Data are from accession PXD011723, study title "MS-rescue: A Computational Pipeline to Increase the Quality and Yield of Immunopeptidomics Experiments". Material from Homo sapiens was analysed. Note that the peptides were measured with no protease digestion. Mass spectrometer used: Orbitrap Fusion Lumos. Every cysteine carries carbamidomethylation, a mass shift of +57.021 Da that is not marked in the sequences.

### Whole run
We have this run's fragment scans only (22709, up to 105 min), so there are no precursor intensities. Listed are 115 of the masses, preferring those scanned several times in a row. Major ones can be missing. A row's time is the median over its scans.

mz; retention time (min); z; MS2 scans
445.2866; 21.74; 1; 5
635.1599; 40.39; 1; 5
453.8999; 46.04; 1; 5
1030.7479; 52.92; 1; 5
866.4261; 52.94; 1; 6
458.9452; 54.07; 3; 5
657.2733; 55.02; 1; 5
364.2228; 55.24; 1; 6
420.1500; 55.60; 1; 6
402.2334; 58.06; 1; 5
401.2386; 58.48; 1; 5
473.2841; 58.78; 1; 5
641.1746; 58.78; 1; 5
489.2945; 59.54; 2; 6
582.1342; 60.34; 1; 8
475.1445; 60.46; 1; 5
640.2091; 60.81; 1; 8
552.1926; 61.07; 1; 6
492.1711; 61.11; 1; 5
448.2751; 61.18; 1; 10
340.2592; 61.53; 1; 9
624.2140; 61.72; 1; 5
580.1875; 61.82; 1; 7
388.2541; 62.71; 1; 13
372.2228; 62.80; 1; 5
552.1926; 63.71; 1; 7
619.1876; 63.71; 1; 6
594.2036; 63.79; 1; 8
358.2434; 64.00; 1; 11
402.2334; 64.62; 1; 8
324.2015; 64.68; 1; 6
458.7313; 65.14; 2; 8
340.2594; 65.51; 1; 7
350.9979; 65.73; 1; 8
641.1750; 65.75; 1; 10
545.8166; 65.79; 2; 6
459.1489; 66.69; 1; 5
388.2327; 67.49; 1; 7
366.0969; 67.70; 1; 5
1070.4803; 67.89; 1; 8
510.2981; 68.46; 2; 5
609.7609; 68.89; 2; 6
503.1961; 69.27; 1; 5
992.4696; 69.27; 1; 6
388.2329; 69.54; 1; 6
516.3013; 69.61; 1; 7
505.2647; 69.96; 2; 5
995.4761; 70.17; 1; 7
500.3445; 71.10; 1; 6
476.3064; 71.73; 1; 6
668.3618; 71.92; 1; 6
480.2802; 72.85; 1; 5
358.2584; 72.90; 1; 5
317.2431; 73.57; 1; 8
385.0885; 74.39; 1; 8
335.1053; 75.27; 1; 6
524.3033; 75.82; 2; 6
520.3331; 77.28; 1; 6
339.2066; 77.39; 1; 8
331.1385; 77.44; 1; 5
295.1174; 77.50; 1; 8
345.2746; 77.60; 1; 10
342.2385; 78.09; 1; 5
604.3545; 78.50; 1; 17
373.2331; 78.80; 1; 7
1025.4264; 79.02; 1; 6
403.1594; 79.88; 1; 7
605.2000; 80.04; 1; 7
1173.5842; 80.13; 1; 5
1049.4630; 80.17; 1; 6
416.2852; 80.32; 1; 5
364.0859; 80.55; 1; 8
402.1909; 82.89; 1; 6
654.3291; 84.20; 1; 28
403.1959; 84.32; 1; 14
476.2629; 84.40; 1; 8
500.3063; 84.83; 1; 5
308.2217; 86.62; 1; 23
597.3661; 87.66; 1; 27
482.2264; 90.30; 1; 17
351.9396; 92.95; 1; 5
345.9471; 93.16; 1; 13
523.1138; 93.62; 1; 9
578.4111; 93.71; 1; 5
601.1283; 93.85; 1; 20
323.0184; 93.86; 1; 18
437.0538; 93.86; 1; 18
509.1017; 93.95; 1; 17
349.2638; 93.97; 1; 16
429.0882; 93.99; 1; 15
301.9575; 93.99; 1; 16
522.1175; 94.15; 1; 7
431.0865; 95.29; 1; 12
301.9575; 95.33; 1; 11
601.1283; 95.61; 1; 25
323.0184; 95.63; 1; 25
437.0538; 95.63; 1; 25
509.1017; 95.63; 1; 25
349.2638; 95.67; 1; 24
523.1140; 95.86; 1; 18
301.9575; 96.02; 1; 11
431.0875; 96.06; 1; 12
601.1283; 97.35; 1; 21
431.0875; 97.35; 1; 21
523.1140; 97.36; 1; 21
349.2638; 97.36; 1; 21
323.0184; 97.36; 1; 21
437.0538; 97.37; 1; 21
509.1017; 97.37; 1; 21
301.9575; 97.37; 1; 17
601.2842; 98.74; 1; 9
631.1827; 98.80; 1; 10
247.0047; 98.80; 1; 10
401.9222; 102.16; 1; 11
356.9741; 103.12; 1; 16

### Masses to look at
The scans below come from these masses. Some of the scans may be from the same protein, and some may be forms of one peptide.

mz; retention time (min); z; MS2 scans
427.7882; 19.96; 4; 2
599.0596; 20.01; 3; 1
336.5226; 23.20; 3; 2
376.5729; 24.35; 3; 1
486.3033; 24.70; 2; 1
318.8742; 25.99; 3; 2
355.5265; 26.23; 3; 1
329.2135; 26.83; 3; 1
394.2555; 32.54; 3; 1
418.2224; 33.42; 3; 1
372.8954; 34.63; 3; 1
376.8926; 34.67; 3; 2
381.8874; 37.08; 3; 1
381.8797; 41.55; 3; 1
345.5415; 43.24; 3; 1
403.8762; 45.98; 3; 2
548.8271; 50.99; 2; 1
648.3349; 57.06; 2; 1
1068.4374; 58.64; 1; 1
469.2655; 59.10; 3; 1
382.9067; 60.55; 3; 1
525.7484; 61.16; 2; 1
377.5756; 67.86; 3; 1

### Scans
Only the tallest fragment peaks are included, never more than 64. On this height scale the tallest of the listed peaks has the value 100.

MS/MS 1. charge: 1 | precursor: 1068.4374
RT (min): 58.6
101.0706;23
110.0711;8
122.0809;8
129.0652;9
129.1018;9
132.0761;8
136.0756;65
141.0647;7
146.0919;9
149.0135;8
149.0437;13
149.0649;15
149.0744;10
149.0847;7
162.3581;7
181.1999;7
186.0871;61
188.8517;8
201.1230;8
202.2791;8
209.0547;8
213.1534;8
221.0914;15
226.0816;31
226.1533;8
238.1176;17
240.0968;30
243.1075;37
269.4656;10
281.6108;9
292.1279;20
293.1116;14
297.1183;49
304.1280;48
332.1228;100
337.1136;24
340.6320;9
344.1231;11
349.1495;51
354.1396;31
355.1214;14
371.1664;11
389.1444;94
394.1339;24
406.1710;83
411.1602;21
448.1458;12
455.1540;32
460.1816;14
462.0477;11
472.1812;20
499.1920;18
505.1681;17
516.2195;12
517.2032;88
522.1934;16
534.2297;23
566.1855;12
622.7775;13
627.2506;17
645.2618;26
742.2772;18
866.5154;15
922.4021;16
Interpretation: QGGQYESWN
How sure: fairly confident, 90%
Next best: none
Peak annotations: 406.1710 (y3+), 186.0871 (b2+), 243.1075 (b3+), 371.1664 (b4+), 534.2297 (b5+), 354.1396 (b4-NH3+), 516.2195 (b5-H2O+), 517.2032 (b5-NH3+), 645.2618 (b6-H2O+), 101.0706 (a1+), 349.1495 (internal GQY), 136.0756 (immonium Y)

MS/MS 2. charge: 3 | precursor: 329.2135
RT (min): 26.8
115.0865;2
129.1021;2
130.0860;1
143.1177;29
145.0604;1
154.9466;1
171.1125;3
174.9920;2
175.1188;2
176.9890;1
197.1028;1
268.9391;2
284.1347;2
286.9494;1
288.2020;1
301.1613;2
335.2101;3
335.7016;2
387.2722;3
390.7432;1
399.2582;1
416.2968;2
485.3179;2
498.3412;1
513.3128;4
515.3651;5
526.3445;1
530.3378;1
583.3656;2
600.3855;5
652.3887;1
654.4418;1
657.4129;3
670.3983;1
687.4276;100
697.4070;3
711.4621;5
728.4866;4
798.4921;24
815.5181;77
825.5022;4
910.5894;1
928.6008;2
Interpretation: GLSGRVLRK
How sure: confident, 99%
Next best: none
Peak annotations: 416.2968 (y3+), 515.3651 (y4+), 728.4866 (y6+), 815.5181 (y7+), 928.6008 (y8+), 171.1125 (b2+), 129.1021 (y1-H2O+), 130.0860 (y1-NH3+), 498.3412 (y4-NH3+), 654.4418 (y5-NH3+), 711.4621 (y6-NH3+), 798.4921 (y7-NH3+), 399.2582 (y7-H2O++), 910.5894 (y8-H2O+), 143.1177 (a2+), 145.0604 (internal SG), 301.1613 (internal SGR)

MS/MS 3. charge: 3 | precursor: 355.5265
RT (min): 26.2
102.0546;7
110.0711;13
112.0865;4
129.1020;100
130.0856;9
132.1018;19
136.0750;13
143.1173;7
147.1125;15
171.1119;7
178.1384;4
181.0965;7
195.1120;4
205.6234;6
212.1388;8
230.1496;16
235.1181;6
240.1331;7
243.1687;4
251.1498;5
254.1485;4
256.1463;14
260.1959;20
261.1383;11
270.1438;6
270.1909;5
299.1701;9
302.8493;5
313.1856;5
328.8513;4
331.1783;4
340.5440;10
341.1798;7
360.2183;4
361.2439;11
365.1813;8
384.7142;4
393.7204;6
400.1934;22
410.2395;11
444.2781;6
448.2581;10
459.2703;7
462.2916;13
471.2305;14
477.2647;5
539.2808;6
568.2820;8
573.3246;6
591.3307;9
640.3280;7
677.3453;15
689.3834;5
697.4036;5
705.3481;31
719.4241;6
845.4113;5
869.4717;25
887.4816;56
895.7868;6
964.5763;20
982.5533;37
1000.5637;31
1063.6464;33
Interpretation: M(ox)PTKETTKL
How sure: fairly confident, 90%
Next best: none
Peak annotations: 132.1018 (y1+), 260.1959 (y2+), 361.2439 (y3+), 462.2916 (y4+), 591.3307 (y5+), 719.4241 (y6+), 360.2183 (y6++), 459.2703 (y8++), 243.1687 (y2-NH3+), 444.2781 (y4-H2O+), 573.3246 (y5-H2O+), 181.0965 (b2-CH4SO+), 410.2395 (b4-CH4SO+), 539.2808 (b5-CH4SO+), 640.3280 (b6-CH4SO+), 869.4717 (b8-CH4SO+), 102.0546 (immonium E)

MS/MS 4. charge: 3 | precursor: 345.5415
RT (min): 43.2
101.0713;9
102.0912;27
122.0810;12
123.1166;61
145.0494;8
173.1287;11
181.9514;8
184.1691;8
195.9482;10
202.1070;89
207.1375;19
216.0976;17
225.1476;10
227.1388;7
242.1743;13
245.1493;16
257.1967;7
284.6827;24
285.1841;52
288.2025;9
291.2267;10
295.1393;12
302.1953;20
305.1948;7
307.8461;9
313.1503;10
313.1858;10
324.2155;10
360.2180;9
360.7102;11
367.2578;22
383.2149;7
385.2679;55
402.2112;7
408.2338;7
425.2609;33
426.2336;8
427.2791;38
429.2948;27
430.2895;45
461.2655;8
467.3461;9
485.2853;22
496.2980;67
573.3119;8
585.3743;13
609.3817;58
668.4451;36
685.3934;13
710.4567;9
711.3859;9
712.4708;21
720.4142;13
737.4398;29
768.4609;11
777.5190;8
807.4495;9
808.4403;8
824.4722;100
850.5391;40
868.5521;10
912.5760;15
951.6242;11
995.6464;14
Interpretation: LPSQLAHRL
How sure: confident, 99%
Next best: none
Peak annotations: 288.2025 (y2+), 425.2609 (y3+), 496.2980 (y4+), 609.3817 (y5+), 305.1948 (y5++), 737.4398 (y6+), 824.4722 (y7+), 461.2655 (y8++), 307.8461 (y8+++), 426.2336 (b4+), 408.2338 (y3-NH3+), 720.4142 (y6-NH3+), 360.7102 (y6-NH3++), 807.4495 (y7-NH3+), 295.1393 (internal PSQ-H2O), 313.1503 (internal PSQ), 313.1858 (internal QLA), 101.0713 (immonium Q)

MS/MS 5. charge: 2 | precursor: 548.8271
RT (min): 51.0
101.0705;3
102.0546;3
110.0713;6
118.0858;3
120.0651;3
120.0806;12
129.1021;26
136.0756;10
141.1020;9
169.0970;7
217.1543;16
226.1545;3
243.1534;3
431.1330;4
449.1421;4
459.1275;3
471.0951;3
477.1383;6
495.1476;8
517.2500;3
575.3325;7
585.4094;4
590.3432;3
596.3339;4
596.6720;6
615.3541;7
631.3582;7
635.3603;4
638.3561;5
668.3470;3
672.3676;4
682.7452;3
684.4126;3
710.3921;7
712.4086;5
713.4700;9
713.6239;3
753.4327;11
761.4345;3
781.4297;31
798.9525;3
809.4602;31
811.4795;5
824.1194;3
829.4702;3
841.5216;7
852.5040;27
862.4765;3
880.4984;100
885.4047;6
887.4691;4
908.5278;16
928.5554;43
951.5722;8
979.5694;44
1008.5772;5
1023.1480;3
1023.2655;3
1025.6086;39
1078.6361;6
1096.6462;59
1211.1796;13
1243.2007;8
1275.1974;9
Interpretation: APSQQRLVVV
How sure: confident, 99%
Next best: none
Peak annotations: 118.0858 (y1+), 217.1543 (y2+), 585.4094 (y5+), 713.4700 (y6+), 841.5216 (y7+), 928.5554 (y8+), 1025.6086 (y9+), 169.0970 (b2+), 668.3470 (b6+), 781.4297 (b7+), 880.4984 (b8+), 979.5694 (b9+), 1008.5772 (y9-NH3+), 141.1020 (a2+), 753.4327 (a7+), 852.5040 (a8+), 951.5722 (a9+), 1096.6462 (precursor+), 710.3921 (internal PSQQRL), 101.0705 (immonium Q)

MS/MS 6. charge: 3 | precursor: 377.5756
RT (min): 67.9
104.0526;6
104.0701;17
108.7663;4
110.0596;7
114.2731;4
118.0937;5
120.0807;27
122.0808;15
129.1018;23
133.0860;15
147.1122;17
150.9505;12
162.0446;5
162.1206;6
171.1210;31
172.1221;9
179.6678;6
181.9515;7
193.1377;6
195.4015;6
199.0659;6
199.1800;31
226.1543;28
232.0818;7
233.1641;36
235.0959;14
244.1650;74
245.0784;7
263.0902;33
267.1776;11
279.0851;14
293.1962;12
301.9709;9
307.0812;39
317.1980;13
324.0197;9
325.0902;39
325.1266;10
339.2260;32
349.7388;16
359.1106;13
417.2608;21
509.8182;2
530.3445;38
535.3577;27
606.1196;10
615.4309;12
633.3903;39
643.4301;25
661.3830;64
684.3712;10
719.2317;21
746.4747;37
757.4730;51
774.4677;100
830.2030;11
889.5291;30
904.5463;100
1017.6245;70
Interpretation: ILFIRIMPK
How sure: confident, 98%
Next best: none
Peak annotations: 147.1122 (y1+), 244.1650 (y2+), 757.4730 (y6+), 904.5463 (y7+), 1017.6245 (y8+), 643.4301 (b5+), 129.1018 (y1-H2O+), 226.1543 (y2-H2O+), 199.1800 (a2+), 615.4309 (a5+), 417.2608 (internal FIR), 530.3445 (internal LFIR), 104.0526 (immonium M), 120.0807 (immonium F)

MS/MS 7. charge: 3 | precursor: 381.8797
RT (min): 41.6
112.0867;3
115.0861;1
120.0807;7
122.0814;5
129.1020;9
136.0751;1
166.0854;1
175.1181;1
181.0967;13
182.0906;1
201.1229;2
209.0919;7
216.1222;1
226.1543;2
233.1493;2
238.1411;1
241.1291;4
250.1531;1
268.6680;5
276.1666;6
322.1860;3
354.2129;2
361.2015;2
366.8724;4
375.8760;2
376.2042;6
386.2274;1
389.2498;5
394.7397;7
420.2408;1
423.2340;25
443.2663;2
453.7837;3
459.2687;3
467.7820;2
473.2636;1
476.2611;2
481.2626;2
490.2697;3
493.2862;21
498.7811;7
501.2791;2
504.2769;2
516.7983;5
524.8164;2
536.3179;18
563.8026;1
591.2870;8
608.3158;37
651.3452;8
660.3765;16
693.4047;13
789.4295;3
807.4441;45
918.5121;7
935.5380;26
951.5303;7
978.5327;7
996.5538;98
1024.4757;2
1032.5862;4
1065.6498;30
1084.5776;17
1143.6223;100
Interpretation: (pyro)-QPKRDLTRF
How sure: confident, 99%
Next best: none
Peak annotations: 166.0854 (y1+), 322.1860 (y2+), 423.2340 (y3+), 536.3179 (y4+), 651.3452 (y5+), 807.4441 (y6+), 935.5380 (y7+), 1032.5862 (y8+), 516.7983 (y8++), 209.0919 (b2+), 493.2862 (b4+), 608.3158 (b5+), 361.2015 (b6++), 789.4295 (y6-H2O+), 918.5121 (y7-NH3+), 459.2687 (y7-H2O++), 476.2611 (b4-NH3+), 238.1411 (b4-H2O++), 591.2870 (b5-NH3+), 481.2626 (b8-NH3++), 181.0967 (a2+), 375.8760 (precursor-H2O+++), 376.2042 (precursor-NH3+++), 1143.6223 (precursor+), 226.1543 (internal PK), 112.0867 (immonium R-NH3), 120.0807 (immonium F)

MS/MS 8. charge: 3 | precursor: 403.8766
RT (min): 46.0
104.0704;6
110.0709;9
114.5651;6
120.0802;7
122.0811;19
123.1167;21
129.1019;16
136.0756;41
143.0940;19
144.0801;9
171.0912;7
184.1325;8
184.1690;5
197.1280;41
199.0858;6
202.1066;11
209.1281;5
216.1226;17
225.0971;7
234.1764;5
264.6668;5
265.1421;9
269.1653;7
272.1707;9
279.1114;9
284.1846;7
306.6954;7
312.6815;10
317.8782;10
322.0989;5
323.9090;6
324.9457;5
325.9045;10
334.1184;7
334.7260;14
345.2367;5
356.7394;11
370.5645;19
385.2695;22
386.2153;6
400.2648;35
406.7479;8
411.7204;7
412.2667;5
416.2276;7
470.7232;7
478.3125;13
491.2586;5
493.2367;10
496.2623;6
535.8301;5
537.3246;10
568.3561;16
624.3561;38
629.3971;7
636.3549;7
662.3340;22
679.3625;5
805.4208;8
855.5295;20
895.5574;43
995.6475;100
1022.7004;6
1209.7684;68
Interpretation: not identified

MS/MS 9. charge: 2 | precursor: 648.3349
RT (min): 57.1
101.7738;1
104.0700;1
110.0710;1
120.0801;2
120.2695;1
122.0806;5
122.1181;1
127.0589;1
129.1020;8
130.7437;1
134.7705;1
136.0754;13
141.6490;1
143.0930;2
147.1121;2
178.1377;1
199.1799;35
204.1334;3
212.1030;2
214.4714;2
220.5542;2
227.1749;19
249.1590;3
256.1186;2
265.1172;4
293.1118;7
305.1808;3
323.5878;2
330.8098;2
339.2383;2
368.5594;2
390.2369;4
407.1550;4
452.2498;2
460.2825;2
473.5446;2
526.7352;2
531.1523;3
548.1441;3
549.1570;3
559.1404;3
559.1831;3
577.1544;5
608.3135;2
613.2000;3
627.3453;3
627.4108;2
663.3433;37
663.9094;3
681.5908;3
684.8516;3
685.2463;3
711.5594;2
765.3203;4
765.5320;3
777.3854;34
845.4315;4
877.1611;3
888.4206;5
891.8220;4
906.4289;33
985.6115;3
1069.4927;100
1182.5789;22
Interpretation: ILYENPNFTGK
How sure: confident, 99%
Next best: none
Peak annotations: 147.1121 (y1+), 204.1334 (y2+), 305.1808 (y3+), 452.2498 (y4+), 663.3433 (y6+), 777.3854 (y7+), 906.4289 (y8+), 1069.4927 (y9+), 1182.5789 (y10+), 227.1749 (b2+), 390.2369 (b3+), 129.1020 (y1-H2O+), 888.4206 (y8-H2O+), 526.7352 (y9-NH3++), 199.1799 (a2+), 212.1030 (internal NP), 265.1172 (internal YE-CO), 293.1118 (internal YE), 407.1550 (internal YEN), 120.0801 (immonium F), 136.0754 (immonium Y)

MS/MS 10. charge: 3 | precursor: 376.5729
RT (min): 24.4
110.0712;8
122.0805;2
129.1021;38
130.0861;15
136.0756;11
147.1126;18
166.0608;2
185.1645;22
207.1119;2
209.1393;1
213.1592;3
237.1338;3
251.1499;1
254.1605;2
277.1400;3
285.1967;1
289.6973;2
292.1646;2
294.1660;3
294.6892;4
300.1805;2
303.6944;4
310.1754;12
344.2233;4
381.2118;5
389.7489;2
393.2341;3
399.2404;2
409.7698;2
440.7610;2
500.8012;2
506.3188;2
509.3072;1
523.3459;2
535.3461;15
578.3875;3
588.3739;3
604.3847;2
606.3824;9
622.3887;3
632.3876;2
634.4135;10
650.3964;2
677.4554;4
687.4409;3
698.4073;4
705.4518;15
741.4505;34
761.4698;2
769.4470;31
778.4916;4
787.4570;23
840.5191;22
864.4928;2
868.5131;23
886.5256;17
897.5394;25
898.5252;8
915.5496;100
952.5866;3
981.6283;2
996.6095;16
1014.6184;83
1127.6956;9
Interpretation: IVHRIKAYK
How sure: confident, 99%
Next best: none
Peak annotations: 147.1126 (y1+), 310.1754 (y2+), 381.2118 (y3+), 509.3072 (y4+), 622.3887 (y5+), 778.4916 (y6+), 389.7489 (y6++), 915.5496 (y7+), 1014.6184 (y8+), 213.1592 (b2+), 506.3188 (b4+), 409.7698 (b7++), 129.1021 (y1-H2O+), 130.0861 (y1-NH3+), 292.1646 (y2-H2O+), 761.4698 (y6-NH3+), 898.5252 (y7-NH3+), 185.1645 (a2+), 1127.6956 (precursor+), 209.1393 (internal VH-CO), 237.1338 (internal VH), 294.1660 (internal HR), 393.2341 (internal VHR), 535.3461 (internal HRIK), 110.0712 (immonium H), 136.0756 (immonium Y)

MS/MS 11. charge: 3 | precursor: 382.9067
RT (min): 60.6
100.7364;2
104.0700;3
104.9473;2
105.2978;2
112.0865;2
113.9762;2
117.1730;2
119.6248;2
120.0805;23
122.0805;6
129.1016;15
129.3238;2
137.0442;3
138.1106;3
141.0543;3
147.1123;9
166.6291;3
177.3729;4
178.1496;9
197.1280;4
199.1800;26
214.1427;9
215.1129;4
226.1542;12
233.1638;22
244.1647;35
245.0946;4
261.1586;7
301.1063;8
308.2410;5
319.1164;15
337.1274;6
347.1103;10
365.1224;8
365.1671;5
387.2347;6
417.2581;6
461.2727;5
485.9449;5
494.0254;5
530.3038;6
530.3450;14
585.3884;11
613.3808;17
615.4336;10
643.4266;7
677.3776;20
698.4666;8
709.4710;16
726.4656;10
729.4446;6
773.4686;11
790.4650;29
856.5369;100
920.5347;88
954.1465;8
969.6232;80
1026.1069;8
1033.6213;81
Compared with scan 6, the neutral mass is about 15.99 Da heavier. Recurring here: that scan's b5+, y1+ and y2+. Moved by the same mass: that scan's y6+ to 773.4686, y7+ to 920.5347, y8+ to 1033.6213.
Interpretation: ILFIRIM(ox)PK
How sure: confident, 98%
Next best: none
Peak annotations: 147.1123 (y1+), 244.1647 (y2+), 773.4686 (y6+), 387.2347 (y6++), 920.5347 (y7+), 1033.6213 (y8+), 643.4266 (b5+), 129.1016 (y1-H2O+), 226.1542 (y2-H2O+), 709.4710 (y6-CH4SO+), 856.5369 (y7-CH4SO+), 969.6232 (y8-CH4SO+), 199.1800 (a2+), 615.4336 (a5+), 417.2581 (internal FIR), 530.3450 (internal LFIR), 112.0865 (immonium R-NH3), 120.0805 (immonium F)

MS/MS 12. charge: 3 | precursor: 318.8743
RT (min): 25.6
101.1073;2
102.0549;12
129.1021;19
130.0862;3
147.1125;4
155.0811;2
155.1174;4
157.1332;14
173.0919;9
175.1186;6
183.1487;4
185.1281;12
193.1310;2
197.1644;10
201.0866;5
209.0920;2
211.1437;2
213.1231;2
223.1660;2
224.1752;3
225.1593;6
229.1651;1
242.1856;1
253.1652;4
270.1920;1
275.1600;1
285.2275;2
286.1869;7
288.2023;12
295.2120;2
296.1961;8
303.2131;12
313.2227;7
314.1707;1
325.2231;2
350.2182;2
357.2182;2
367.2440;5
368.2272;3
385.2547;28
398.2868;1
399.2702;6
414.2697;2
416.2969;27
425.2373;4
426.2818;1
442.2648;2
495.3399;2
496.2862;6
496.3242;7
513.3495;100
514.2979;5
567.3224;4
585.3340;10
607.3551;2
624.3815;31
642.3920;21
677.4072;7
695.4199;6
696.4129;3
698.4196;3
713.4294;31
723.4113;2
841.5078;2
Interpretation: KLAEPLRK
How sure: confident, 99%
Next best: none
Peak annotations: 147.1125 (y1+), 303.2131 (y2+), 416.2969 (y3+), 513.3495 (y4+), 642.3920 (y5+), 713.4294 (y6+), 357.2182 (y6++), 242.1856 (b2+), 313.2227 (b3+), 442.2648 (b4+), 129.1021 (y1-H2O+), 130.0862 (y1-NH3+), 286.1869 (y2-NH3+), 398.2868 (y3-H2O+), 399.2702 (y3-NH3+), 495.3399 (y4-H2O+), 496.3242 (y4-NH3+), 624.3815 (y5-H2O+), 695.4199 (y6-H2O+), 224.1752 (b2-H2O+), 225.1593 (b2-NH3+), 295.2120 (b3-H2O+), 296.1961 (b3-NH3+), 425.2373 (b4-NH3+), 213.1231 (b4-NH3++), 101.1073 (a1+), 285.2275 (a3+), 414.2697 (a4+), 157.1332 (internal LA-CO), 173.0919 (internal AE-CO), 183.1487 (internal PL-CO), 185.1281 (internal LA), 201.0866 (internal AE), 211.1437 (internal PL), 270.1920 (internal LR), 314.1707 (internal LAE), 367.2440 (internal PLR), 496.2862 (internal EPLR), 102.0549 (immonium E)

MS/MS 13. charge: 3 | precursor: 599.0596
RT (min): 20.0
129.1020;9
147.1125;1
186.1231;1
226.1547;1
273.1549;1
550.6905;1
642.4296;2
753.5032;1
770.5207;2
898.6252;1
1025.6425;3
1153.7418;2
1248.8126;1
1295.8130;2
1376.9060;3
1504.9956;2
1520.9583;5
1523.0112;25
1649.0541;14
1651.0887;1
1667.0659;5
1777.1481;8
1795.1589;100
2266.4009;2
Interpretation: SGKPKVTKAKKAAPKKK
How sure: confident, 98%
Next best: none
Peak annotations: 147.1125 (y1+), 642.4296 (y6+), 770.5207 (y7+), 898.6252 (y8+), 1523.0112 (y14+), 273.1549 (b3+), 1025.6425 (b10+), 1153.7418 (b11+), 1295.8130 (b13+), 1520.9583 (b15+), 1649.0541 (b16+), 129.1020 (y1-H2O+), 753.5032 (y7-NH3+), 1504.9956 (y14-H2O+), 1795.1589 (precursor+)

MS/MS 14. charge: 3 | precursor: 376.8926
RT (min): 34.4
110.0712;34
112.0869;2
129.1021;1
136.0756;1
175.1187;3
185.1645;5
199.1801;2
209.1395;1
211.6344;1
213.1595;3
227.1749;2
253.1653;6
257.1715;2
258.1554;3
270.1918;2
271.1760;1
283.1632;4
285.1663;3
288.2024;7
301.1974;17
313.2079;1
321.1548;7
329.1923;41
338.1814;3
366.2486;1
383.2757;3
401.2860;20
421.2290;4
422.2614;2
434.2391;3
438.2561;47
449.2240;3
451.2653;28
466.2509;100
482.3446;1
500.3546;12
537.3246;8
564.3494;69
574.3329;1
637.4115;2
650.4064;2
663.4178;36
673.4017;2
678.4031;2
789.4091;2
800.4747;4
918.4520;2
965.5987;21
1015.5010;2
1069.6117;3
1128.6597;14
Interpretation: RTAHVILRY
How sure: confident, 99%
Next best: none
Peak annotations: 338.1814 (y2+), 451.2653 (y3+), 564.3494 (y4+), 663.4178 (y5+), 800.4747 (y6+), 258.1554 (b2+), 329.1923 (b3+), 466.2509 (b4+), 283.1632 (b5++), 678.4031 (b6+), 321.1548 (y2-NH3+), 434.2391 (y3-NH3+), 449.2240 (b4-NH3+), 301.1974 (a3+), 438.2561 (a4+), 650.4064 (a6+), 1128.6597 (precursor+), 185.1645 (internal VI-CO), 199.1801 (internal IL-CO), 213.1595 (internal VI), 227.1749 (internal IL), 270.1918 (internal LR), 383.2757 (internal ILR), 482.3446 (internal VILR), 110.0712 (immonium H), 112.0869 (immonium R-NH3), 136.0756 (immonium Y)

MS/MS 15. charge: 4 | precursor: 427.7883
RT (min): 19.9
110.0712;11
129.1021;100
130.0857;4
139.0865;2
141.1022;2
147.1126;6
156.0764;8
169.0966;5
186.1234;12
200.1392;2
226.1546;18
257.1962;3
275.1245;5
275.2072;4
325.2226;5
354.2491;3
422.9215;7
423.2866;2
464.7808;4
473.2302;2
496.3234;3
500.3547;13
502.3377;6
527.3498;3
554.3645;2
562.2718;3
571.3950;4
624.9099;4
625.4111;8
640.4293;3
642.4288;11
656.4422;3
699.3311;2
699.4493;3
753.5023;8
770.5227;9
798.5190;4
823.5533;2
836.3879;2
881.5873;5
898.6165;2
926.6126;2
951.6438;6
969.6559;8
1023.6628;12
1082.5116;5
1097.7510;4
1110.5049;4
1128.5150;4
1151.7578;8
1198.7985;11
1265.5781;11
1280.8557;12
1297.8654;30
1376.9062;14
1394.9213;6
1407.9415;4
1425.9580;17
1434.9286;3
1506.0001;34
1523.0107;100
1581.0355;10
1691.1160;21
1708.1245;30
Relative to scan 13, the neutral mass is about 87.03 Da lighter. Recurring here: that scan's y1+, y6+, y7+, y8+ and y14+. Shifted by that mass: that scan's b3+ to 186.1234 (b2+ here).
Interpretation: GKPKVTKAKKAAPKKK
How sure: confident, 99%
Next best: none
Peak annotations: 147.1126 (y1+), 275.2072 (y2+), 500.3547 (y4+), 571.3950 (y5+), 642.4288 (y6+), 770.5227 (y7+), 898.6165 (y8+), 969.6559 (y9+), 1097.7510 (y10+), 1198.7985 (y11+), 1297.8654 (y12+), 1425.9580 (y13+), 1523.0107 (y14+), 186.1234 (b2+), 129.1021 (y1-H2O+), 130.0857 (y1-NH3+), 257.1962 (y2-H2O+), 554.3645 (y5-NH3+), 753.5023 (y7-NH3+), 881.5873 (y8-NH3+), 640.4293 (y12-H2O++), 1407.9415 (y13-H2O+), 169.0966 (b2-NH3+), 423.2866 (precursor-H2O++++), 1708.1245 (precursor+), 200.1392 (internal KA), 226.1546 (internal KP), 325.2226 (internal PKV), 354.2491 (internal KPK)

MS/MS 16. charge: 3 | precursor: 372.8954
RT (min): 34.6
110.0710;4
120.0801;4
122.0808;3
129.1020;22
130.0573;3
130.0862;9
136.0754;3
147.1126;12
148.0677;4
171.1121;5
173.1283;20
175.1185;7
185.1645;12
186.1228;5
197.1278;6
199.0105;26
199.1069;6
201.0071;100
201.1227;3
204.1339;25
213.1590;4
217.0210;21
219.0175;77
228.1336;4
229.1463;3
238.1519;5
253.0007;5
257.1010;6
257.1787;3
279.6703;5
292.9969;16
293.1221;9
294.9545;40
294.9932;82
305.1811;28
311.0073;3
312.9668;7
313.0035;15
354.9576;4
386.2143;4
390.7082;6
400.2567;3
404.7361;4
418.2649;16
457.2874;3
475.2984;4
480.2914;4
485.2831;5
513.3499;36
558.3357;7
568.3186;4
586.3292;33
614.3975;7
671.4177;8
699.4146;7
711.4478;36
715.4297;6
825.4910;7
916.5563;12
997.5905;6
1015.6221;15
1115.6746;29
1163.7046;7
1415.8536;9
Interpretation: TVRTQILTGK
How sure: confident, 99%
Next best: none
Peak annotations: 147.1126 (y1+), 204.1339 (y2+), 305.1811 (y3+), 418.2649 (y4+), 916.5563 (y8+), 1015.6221 (y9+), 201.1227 (b2+), 586.3292 (b5+), 699.4146 (b6+), 129.1020 (y1-H2O+), 130.0862 (y1-NH3+), 186.1228 (y2-H2O+), 400.2567 (y4-H2O+), 568.3186 (b5-H2O+), 173.1283 (a2+), 558.3357 (a5+), 671.4177 (a6+), 386.2143 (internal RTQ), 485.2831 (internal VRTQ)

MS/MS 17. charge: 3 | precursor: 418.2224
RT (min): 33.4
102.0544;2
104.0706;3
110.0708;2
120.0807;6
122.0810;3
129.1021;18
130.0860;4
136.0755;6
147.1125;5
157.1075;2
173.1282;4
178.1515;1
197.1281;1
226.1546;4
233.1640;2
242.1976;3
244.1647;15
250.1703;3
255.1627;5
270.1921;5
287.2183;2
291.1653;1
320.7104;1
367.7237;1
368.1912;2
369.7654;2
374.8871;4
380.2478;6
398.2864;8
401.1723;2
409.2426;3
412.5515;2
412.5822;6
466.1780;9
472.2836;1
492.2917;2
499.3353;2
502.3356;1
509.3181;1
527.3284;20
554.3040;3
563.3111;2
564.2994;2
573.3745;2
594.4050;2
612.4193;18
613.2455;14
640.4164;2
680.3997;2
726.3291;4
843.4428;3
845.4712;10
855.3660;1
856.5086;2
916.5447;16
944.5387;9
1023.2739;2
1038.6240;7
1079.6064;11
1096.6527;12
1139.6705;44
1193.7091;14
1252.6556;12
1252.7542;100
Interpretation: not identified

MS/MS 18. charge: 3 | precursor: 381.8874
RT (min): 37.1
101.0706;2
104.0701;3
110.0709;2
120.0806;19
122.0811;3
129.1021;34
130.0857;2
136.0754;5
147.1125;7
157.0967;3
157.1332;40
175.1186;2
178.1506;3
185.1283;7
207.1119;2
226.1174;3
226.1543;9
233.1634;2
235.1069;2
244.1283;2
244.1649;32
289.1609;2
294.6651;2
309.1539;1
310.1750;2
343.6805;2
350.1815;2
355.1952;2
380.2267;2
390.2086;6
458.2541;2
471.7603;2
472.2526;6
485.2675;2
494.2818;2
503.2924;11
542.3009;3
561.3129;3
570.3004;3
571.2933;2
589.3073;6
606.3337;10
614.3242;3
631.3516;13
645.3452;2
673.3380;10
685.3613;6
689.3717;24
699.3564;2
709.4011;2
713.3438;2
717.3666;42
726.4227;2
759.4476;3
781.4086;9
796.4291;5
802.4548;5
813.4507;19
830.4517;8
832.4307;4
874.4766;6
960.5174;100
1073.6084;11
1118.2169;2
Interpretation: GVLDKQITNR
How sure: confident, 99%
Next best: none
Peak annotations: 175.1186 (y1+), 289.1609 (y2+), 390.2086 (y3+), 503.2924 (y4+), 631.3516 (y5+), 759.4476 (y6+), 380.2267 (y6++), 874.4766 (y7+), 494.2818 (y8++), 157.0967 (b2+), 485.2675 (b9++), 614.3242 (y5-NH3+), 129.1021 (a2+), 101.0706 (immonium Q)

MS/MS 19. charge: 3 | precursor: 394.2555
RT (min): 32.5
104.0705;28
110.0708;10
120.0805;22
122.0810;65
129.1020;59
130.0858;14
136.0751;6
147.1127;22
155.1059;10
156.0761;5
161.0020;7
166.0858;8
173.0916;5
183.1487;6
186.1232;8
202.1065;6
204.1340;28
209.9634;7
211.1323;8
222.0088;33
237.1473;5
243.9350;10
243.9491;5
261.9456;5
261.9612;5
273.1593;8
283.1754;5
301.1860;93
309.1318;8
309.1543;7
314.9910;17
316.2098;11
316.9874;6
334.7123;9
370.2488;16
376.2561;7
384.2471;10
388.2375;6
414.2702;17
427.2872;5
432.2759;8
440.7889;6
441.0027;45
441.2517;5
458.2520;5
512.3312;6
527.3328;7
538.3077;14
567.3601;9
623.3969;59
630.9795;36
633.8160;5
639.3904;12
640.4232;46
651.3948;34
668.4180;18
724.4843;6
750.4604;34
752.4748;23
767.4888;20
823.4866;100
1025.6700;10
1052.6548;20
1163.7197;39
Interpretation: KTALKTILHR
How sure: fairly confident, 90%
Next best: none
Peak annotations: 639.3904 (y5+), 767.4888 (y6+), 384.2471 (y6++), 440.7889 (y7++), 1052.6548 (y9+), 301.1860 (b3+), 414.2702 (b4+), 750.4604 (y6-NH3+), 432.2759 (y7-NH3++), 283.1754 (b3-H2O+), 110.0708 (immonium H)

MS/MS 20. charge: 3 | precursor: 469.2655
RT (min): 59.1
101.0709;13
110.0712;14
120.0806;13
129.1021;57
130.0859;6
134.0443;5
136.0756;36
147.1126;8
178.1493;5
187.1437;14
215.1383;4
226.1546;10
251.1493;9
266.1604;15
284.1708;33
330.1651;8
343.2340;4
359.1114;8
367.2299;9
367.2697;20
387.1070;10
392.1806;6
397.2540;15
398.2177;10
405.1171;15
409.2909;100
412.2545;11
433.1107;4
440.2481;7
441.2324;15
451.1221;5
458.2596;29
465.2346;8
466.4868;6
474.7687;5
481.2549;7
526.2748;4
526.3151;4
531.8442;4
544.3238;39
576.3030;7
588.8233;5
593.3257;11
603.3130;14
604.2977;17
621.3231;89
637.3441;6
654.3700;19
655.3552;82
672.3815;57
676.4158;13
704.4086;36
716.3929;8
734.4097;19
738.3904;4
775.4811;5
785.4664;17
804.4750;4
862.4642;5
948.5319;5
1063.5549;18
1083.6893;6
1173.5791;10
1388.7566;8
Interpretation: KTIDYIQFLHK
How sure: confident, 99%
Next best: none
Peak annotations: 147.1126 (y1+), 284.1708 (y2+), 397.2540 (y3+), 544.3238 (y4+), 672.3815 (y5+), 785.4664 (y6+), 948.5319 (y7+), 474.7687 (y7++), 1063.5549 (y8+), 588.8233 (y9++), 343.2340 (b3+), 458.2596 (b4+), 621.3231 (b5+), 734.4097 (b6+), 862.4642 (b7+), 129.1021 (y1-H2O+), 130.0859 (y1-NH3+), 266.1604 (y2-H2O+), 526.3151 (y4-H2O+), 655.3552 (y5-NH3+), 440.2481 (b4-H2O+), 441.2324 (b4-NH3+), 603.3130 (b5-H2O+), 604.2977 (b5-NH3+), 716.3929 (b6-H2O+), 593.3257 (a5+), 187.1437 (internal TI-CO), 215.1383 (internal TI), 251.1493 (internal LH), 330.1651 (internal TID), 392.1806 (internal IDY), 398.2177 (internal FLH), 526.2748 (internal QFLH), 101.0709 (immonium Q), 110.0712 (immonium H), 120.0806 (immonium F), 136.0756 (immonium Y)

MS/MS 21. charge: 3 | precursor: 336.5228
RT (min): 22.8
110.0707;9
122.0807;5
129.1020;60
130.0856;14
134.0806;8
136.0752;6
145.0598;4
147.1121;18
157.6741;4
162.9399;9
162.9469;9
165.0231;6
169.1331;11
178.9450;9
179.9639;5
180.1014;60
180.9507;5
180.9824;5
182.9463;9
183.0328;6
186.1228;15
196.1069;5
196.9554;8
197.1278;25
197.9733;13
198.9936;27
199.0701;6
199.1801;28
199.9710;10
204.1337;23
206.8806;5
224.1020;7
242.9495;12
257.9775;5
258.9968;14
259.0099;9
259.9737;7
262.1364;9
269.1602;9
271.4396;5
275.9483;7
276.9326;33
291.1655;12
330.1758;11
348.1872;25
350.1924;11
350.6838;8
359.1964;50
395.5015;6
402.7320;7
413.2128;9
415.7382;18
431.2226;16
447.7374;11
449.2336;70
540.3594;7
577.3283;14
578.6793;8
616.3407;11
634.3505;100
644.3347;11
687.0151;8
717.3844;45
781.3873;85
Interpretation: ILM(ox)GKTGSGK
How sure: confident, 99%
Next best: none
Peak annotations: 147.1121 (y1+), 204.1337 (y2+), 291.1655 (y3+), 348.1872 (y4+), 449.2336 (y5+), 577.3283 (y6+), 634.3505 (y7+), 781.3873 (y8+), 447.7374 (y9++), 359.1964 (b7++), 431.2226 (b9++), 129.1020 (y1-H2O+), 130.0856 (y1-NH3+), 186.1228 (y2-H2O+), 330.1758 (y4-H2O+), 616.3407 (y7-H2O+), 717.3844 (y8-CH4SO+), 415.7382 (y9-CH4SO++), 350.1924 (b7-H2O++), 350.6838 (b7-NH3++), 199.1801 (a2+), 145.0598 (internal GS)

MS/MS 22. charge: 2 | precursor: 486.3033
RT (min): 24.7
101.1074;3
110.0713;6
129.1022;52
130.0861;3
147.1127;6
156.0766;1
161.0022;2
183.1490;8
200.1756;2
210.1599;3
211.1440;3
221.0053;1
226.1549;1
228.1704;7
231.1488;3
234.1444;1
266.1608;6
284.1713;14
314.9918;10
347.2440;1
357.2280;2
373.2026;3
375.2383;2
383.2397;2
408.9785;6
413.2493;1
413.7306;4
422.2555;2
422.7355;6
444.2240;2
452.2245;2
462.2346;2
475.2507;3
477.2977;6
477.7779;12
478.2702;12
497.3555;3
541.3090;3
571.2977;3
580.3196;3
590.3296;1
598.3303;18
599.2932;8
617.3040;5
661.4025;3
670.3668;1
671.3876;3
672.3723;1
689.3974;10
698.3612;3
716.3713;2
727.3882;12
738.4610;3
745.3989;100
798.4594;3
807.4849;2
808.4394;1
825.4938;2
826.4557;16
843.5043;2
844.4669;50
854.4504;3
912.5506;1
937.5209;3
Interpretation: RVKLPSGSK
How sure: fairly confident, 90%
Next best: none
Peak annotations: 147.1127 (y1+), 234.1444 (y2+), 475.2507 (y5+), 497.3555 (b4+), 738.4610 (b7+), 825.4938 (b8+), 413.2493 (b8++), 129.1022 (y1-H2O+), 130.0861 (y1-NH3+), 807.4849 (b8-H2O+), 477.2977 (precursor-H2O++), 101.1074 (immonium K)
Likely co-fragmented peptide: KVFGGTVHK (2+), giving 228.1704 (b2+), 284.1713 (y2+), 375.2383 (b3+), 383.2397 (y3+), 541.3090 (y5+), 590.3296 (b6+), 598.3303 (y6+), 689.3974 (b7+), 745.3989 (y7+), 826.4557 (b8+), 844.4669 (y8+)

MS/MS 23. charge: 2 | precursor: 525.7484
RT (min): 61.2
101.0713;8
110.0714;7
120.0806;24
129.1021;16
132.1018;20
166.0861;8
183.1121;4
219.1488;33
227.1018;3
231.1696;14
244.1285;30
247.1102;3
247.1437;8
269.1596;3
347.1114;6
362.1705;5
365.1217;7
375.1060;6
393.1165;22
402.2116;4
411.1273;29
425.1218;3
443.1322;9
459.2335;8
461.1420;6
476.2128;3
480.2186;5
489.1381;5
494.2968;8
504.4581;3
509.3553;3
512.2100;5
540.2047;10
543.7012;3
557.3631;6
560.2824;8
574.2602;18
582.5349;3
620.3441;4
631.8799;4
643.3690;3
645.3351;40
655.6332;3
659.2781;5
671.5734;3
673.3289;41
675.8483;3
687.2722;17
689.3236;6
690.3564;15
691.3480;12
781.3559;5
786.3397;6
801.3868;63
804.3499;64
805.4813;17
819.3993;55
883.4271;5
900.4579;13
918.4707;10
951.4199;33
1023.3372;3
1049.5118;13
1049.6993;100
Interpretation: VFDETGHFV
How sure: confident, 99%
Next best: none
Peak annotations: 402.2116 (y3+), 459.2335 (y4+), 560.2824 (y5+), 689.3236 (y6+), 804.3499 (y7+), 951.4199 (y8+), 476.2128 (y8++), 247.1437 (b2+), 362.1705 (b3+), 786.3397 (b7+), 219.1488 (a2+), 110.0714 (immonium H), 120.0806 (immonium F)

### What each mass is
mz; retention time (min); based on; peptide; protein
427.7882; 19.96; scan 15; GKPKVTKAKKAAPKKK; H1-3
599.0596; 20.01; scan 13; SGKPKVTKAKKAAPKKK; H1-3
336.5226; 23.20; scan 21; ILM(ox)GKTGSGK; GIMAP6
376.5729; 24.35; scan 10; IVHRIKAYK; TEX30
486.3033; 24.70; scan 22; RVKLPSGSK; RPL8
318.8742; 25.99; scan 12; KLAEPLRK; KNL1
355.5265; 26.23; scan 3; M(ox)PTKETTKL; BUB1B
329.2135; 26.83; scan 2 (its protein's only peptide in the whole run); GLSGRVLRK; TRIP13 (rests on one peptide)
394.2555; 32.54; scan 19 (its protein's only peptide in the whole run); KTALKTILHR; OR10D3 (rests on one peptide)
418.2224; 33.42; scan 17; not assigned; -
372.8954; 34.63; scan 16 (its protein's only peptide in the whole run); TVRTQILTGK; ITM2A (rests on one peptide)
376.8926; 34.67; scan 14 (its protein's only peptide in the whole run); RTAHVILRY; AMFR (rests on one peptide)
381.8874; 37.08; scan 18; GVLDKQITNR; KNL1
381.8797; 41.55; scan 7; (pyro)-QPKRDLTRF; RPL7A
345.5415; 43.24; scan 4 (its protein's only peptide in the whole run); LPSQLAHRL; RFC3 (rests on one peptide)
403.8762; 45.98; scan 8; not assigned; -
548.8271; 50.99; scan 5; APSQQRLVVV; CIAO3
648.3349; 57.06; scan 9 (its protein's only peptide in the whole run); ILYENPNFTGK; CRYBB2 (rests on one peptide)
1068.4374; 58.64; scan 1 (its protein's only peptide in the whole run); QGGQYESWN; DNAJC10 (rests on one peptide)
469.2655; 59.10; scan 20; KTIDYIQFLHK; MLX
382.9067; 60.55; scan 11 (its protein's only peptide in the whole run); ILFIRIM(ox)PK; USE1 (rests on one peptide)
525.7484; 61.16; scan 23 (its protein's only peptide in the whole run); VFDETGHFV; PPWD1 (rests on one peptide)
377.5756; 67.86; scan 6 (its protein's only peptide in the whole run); ILFIRIMPK; USE1 (rests on one peptide)

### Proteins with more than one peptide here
- Scans 12 and 18: 2 peptides of Outer kinetochore KNL1 complex subunit KNL1 (KNL1, Q8NG31). These scans cover residues 703-712 and 757-764 of its 2342 residues.
- Scans 13 and 15: 2 peptides of Histone H1.3 (H1-3, P16402). These scans cover residues 205-221 of its 221 residues.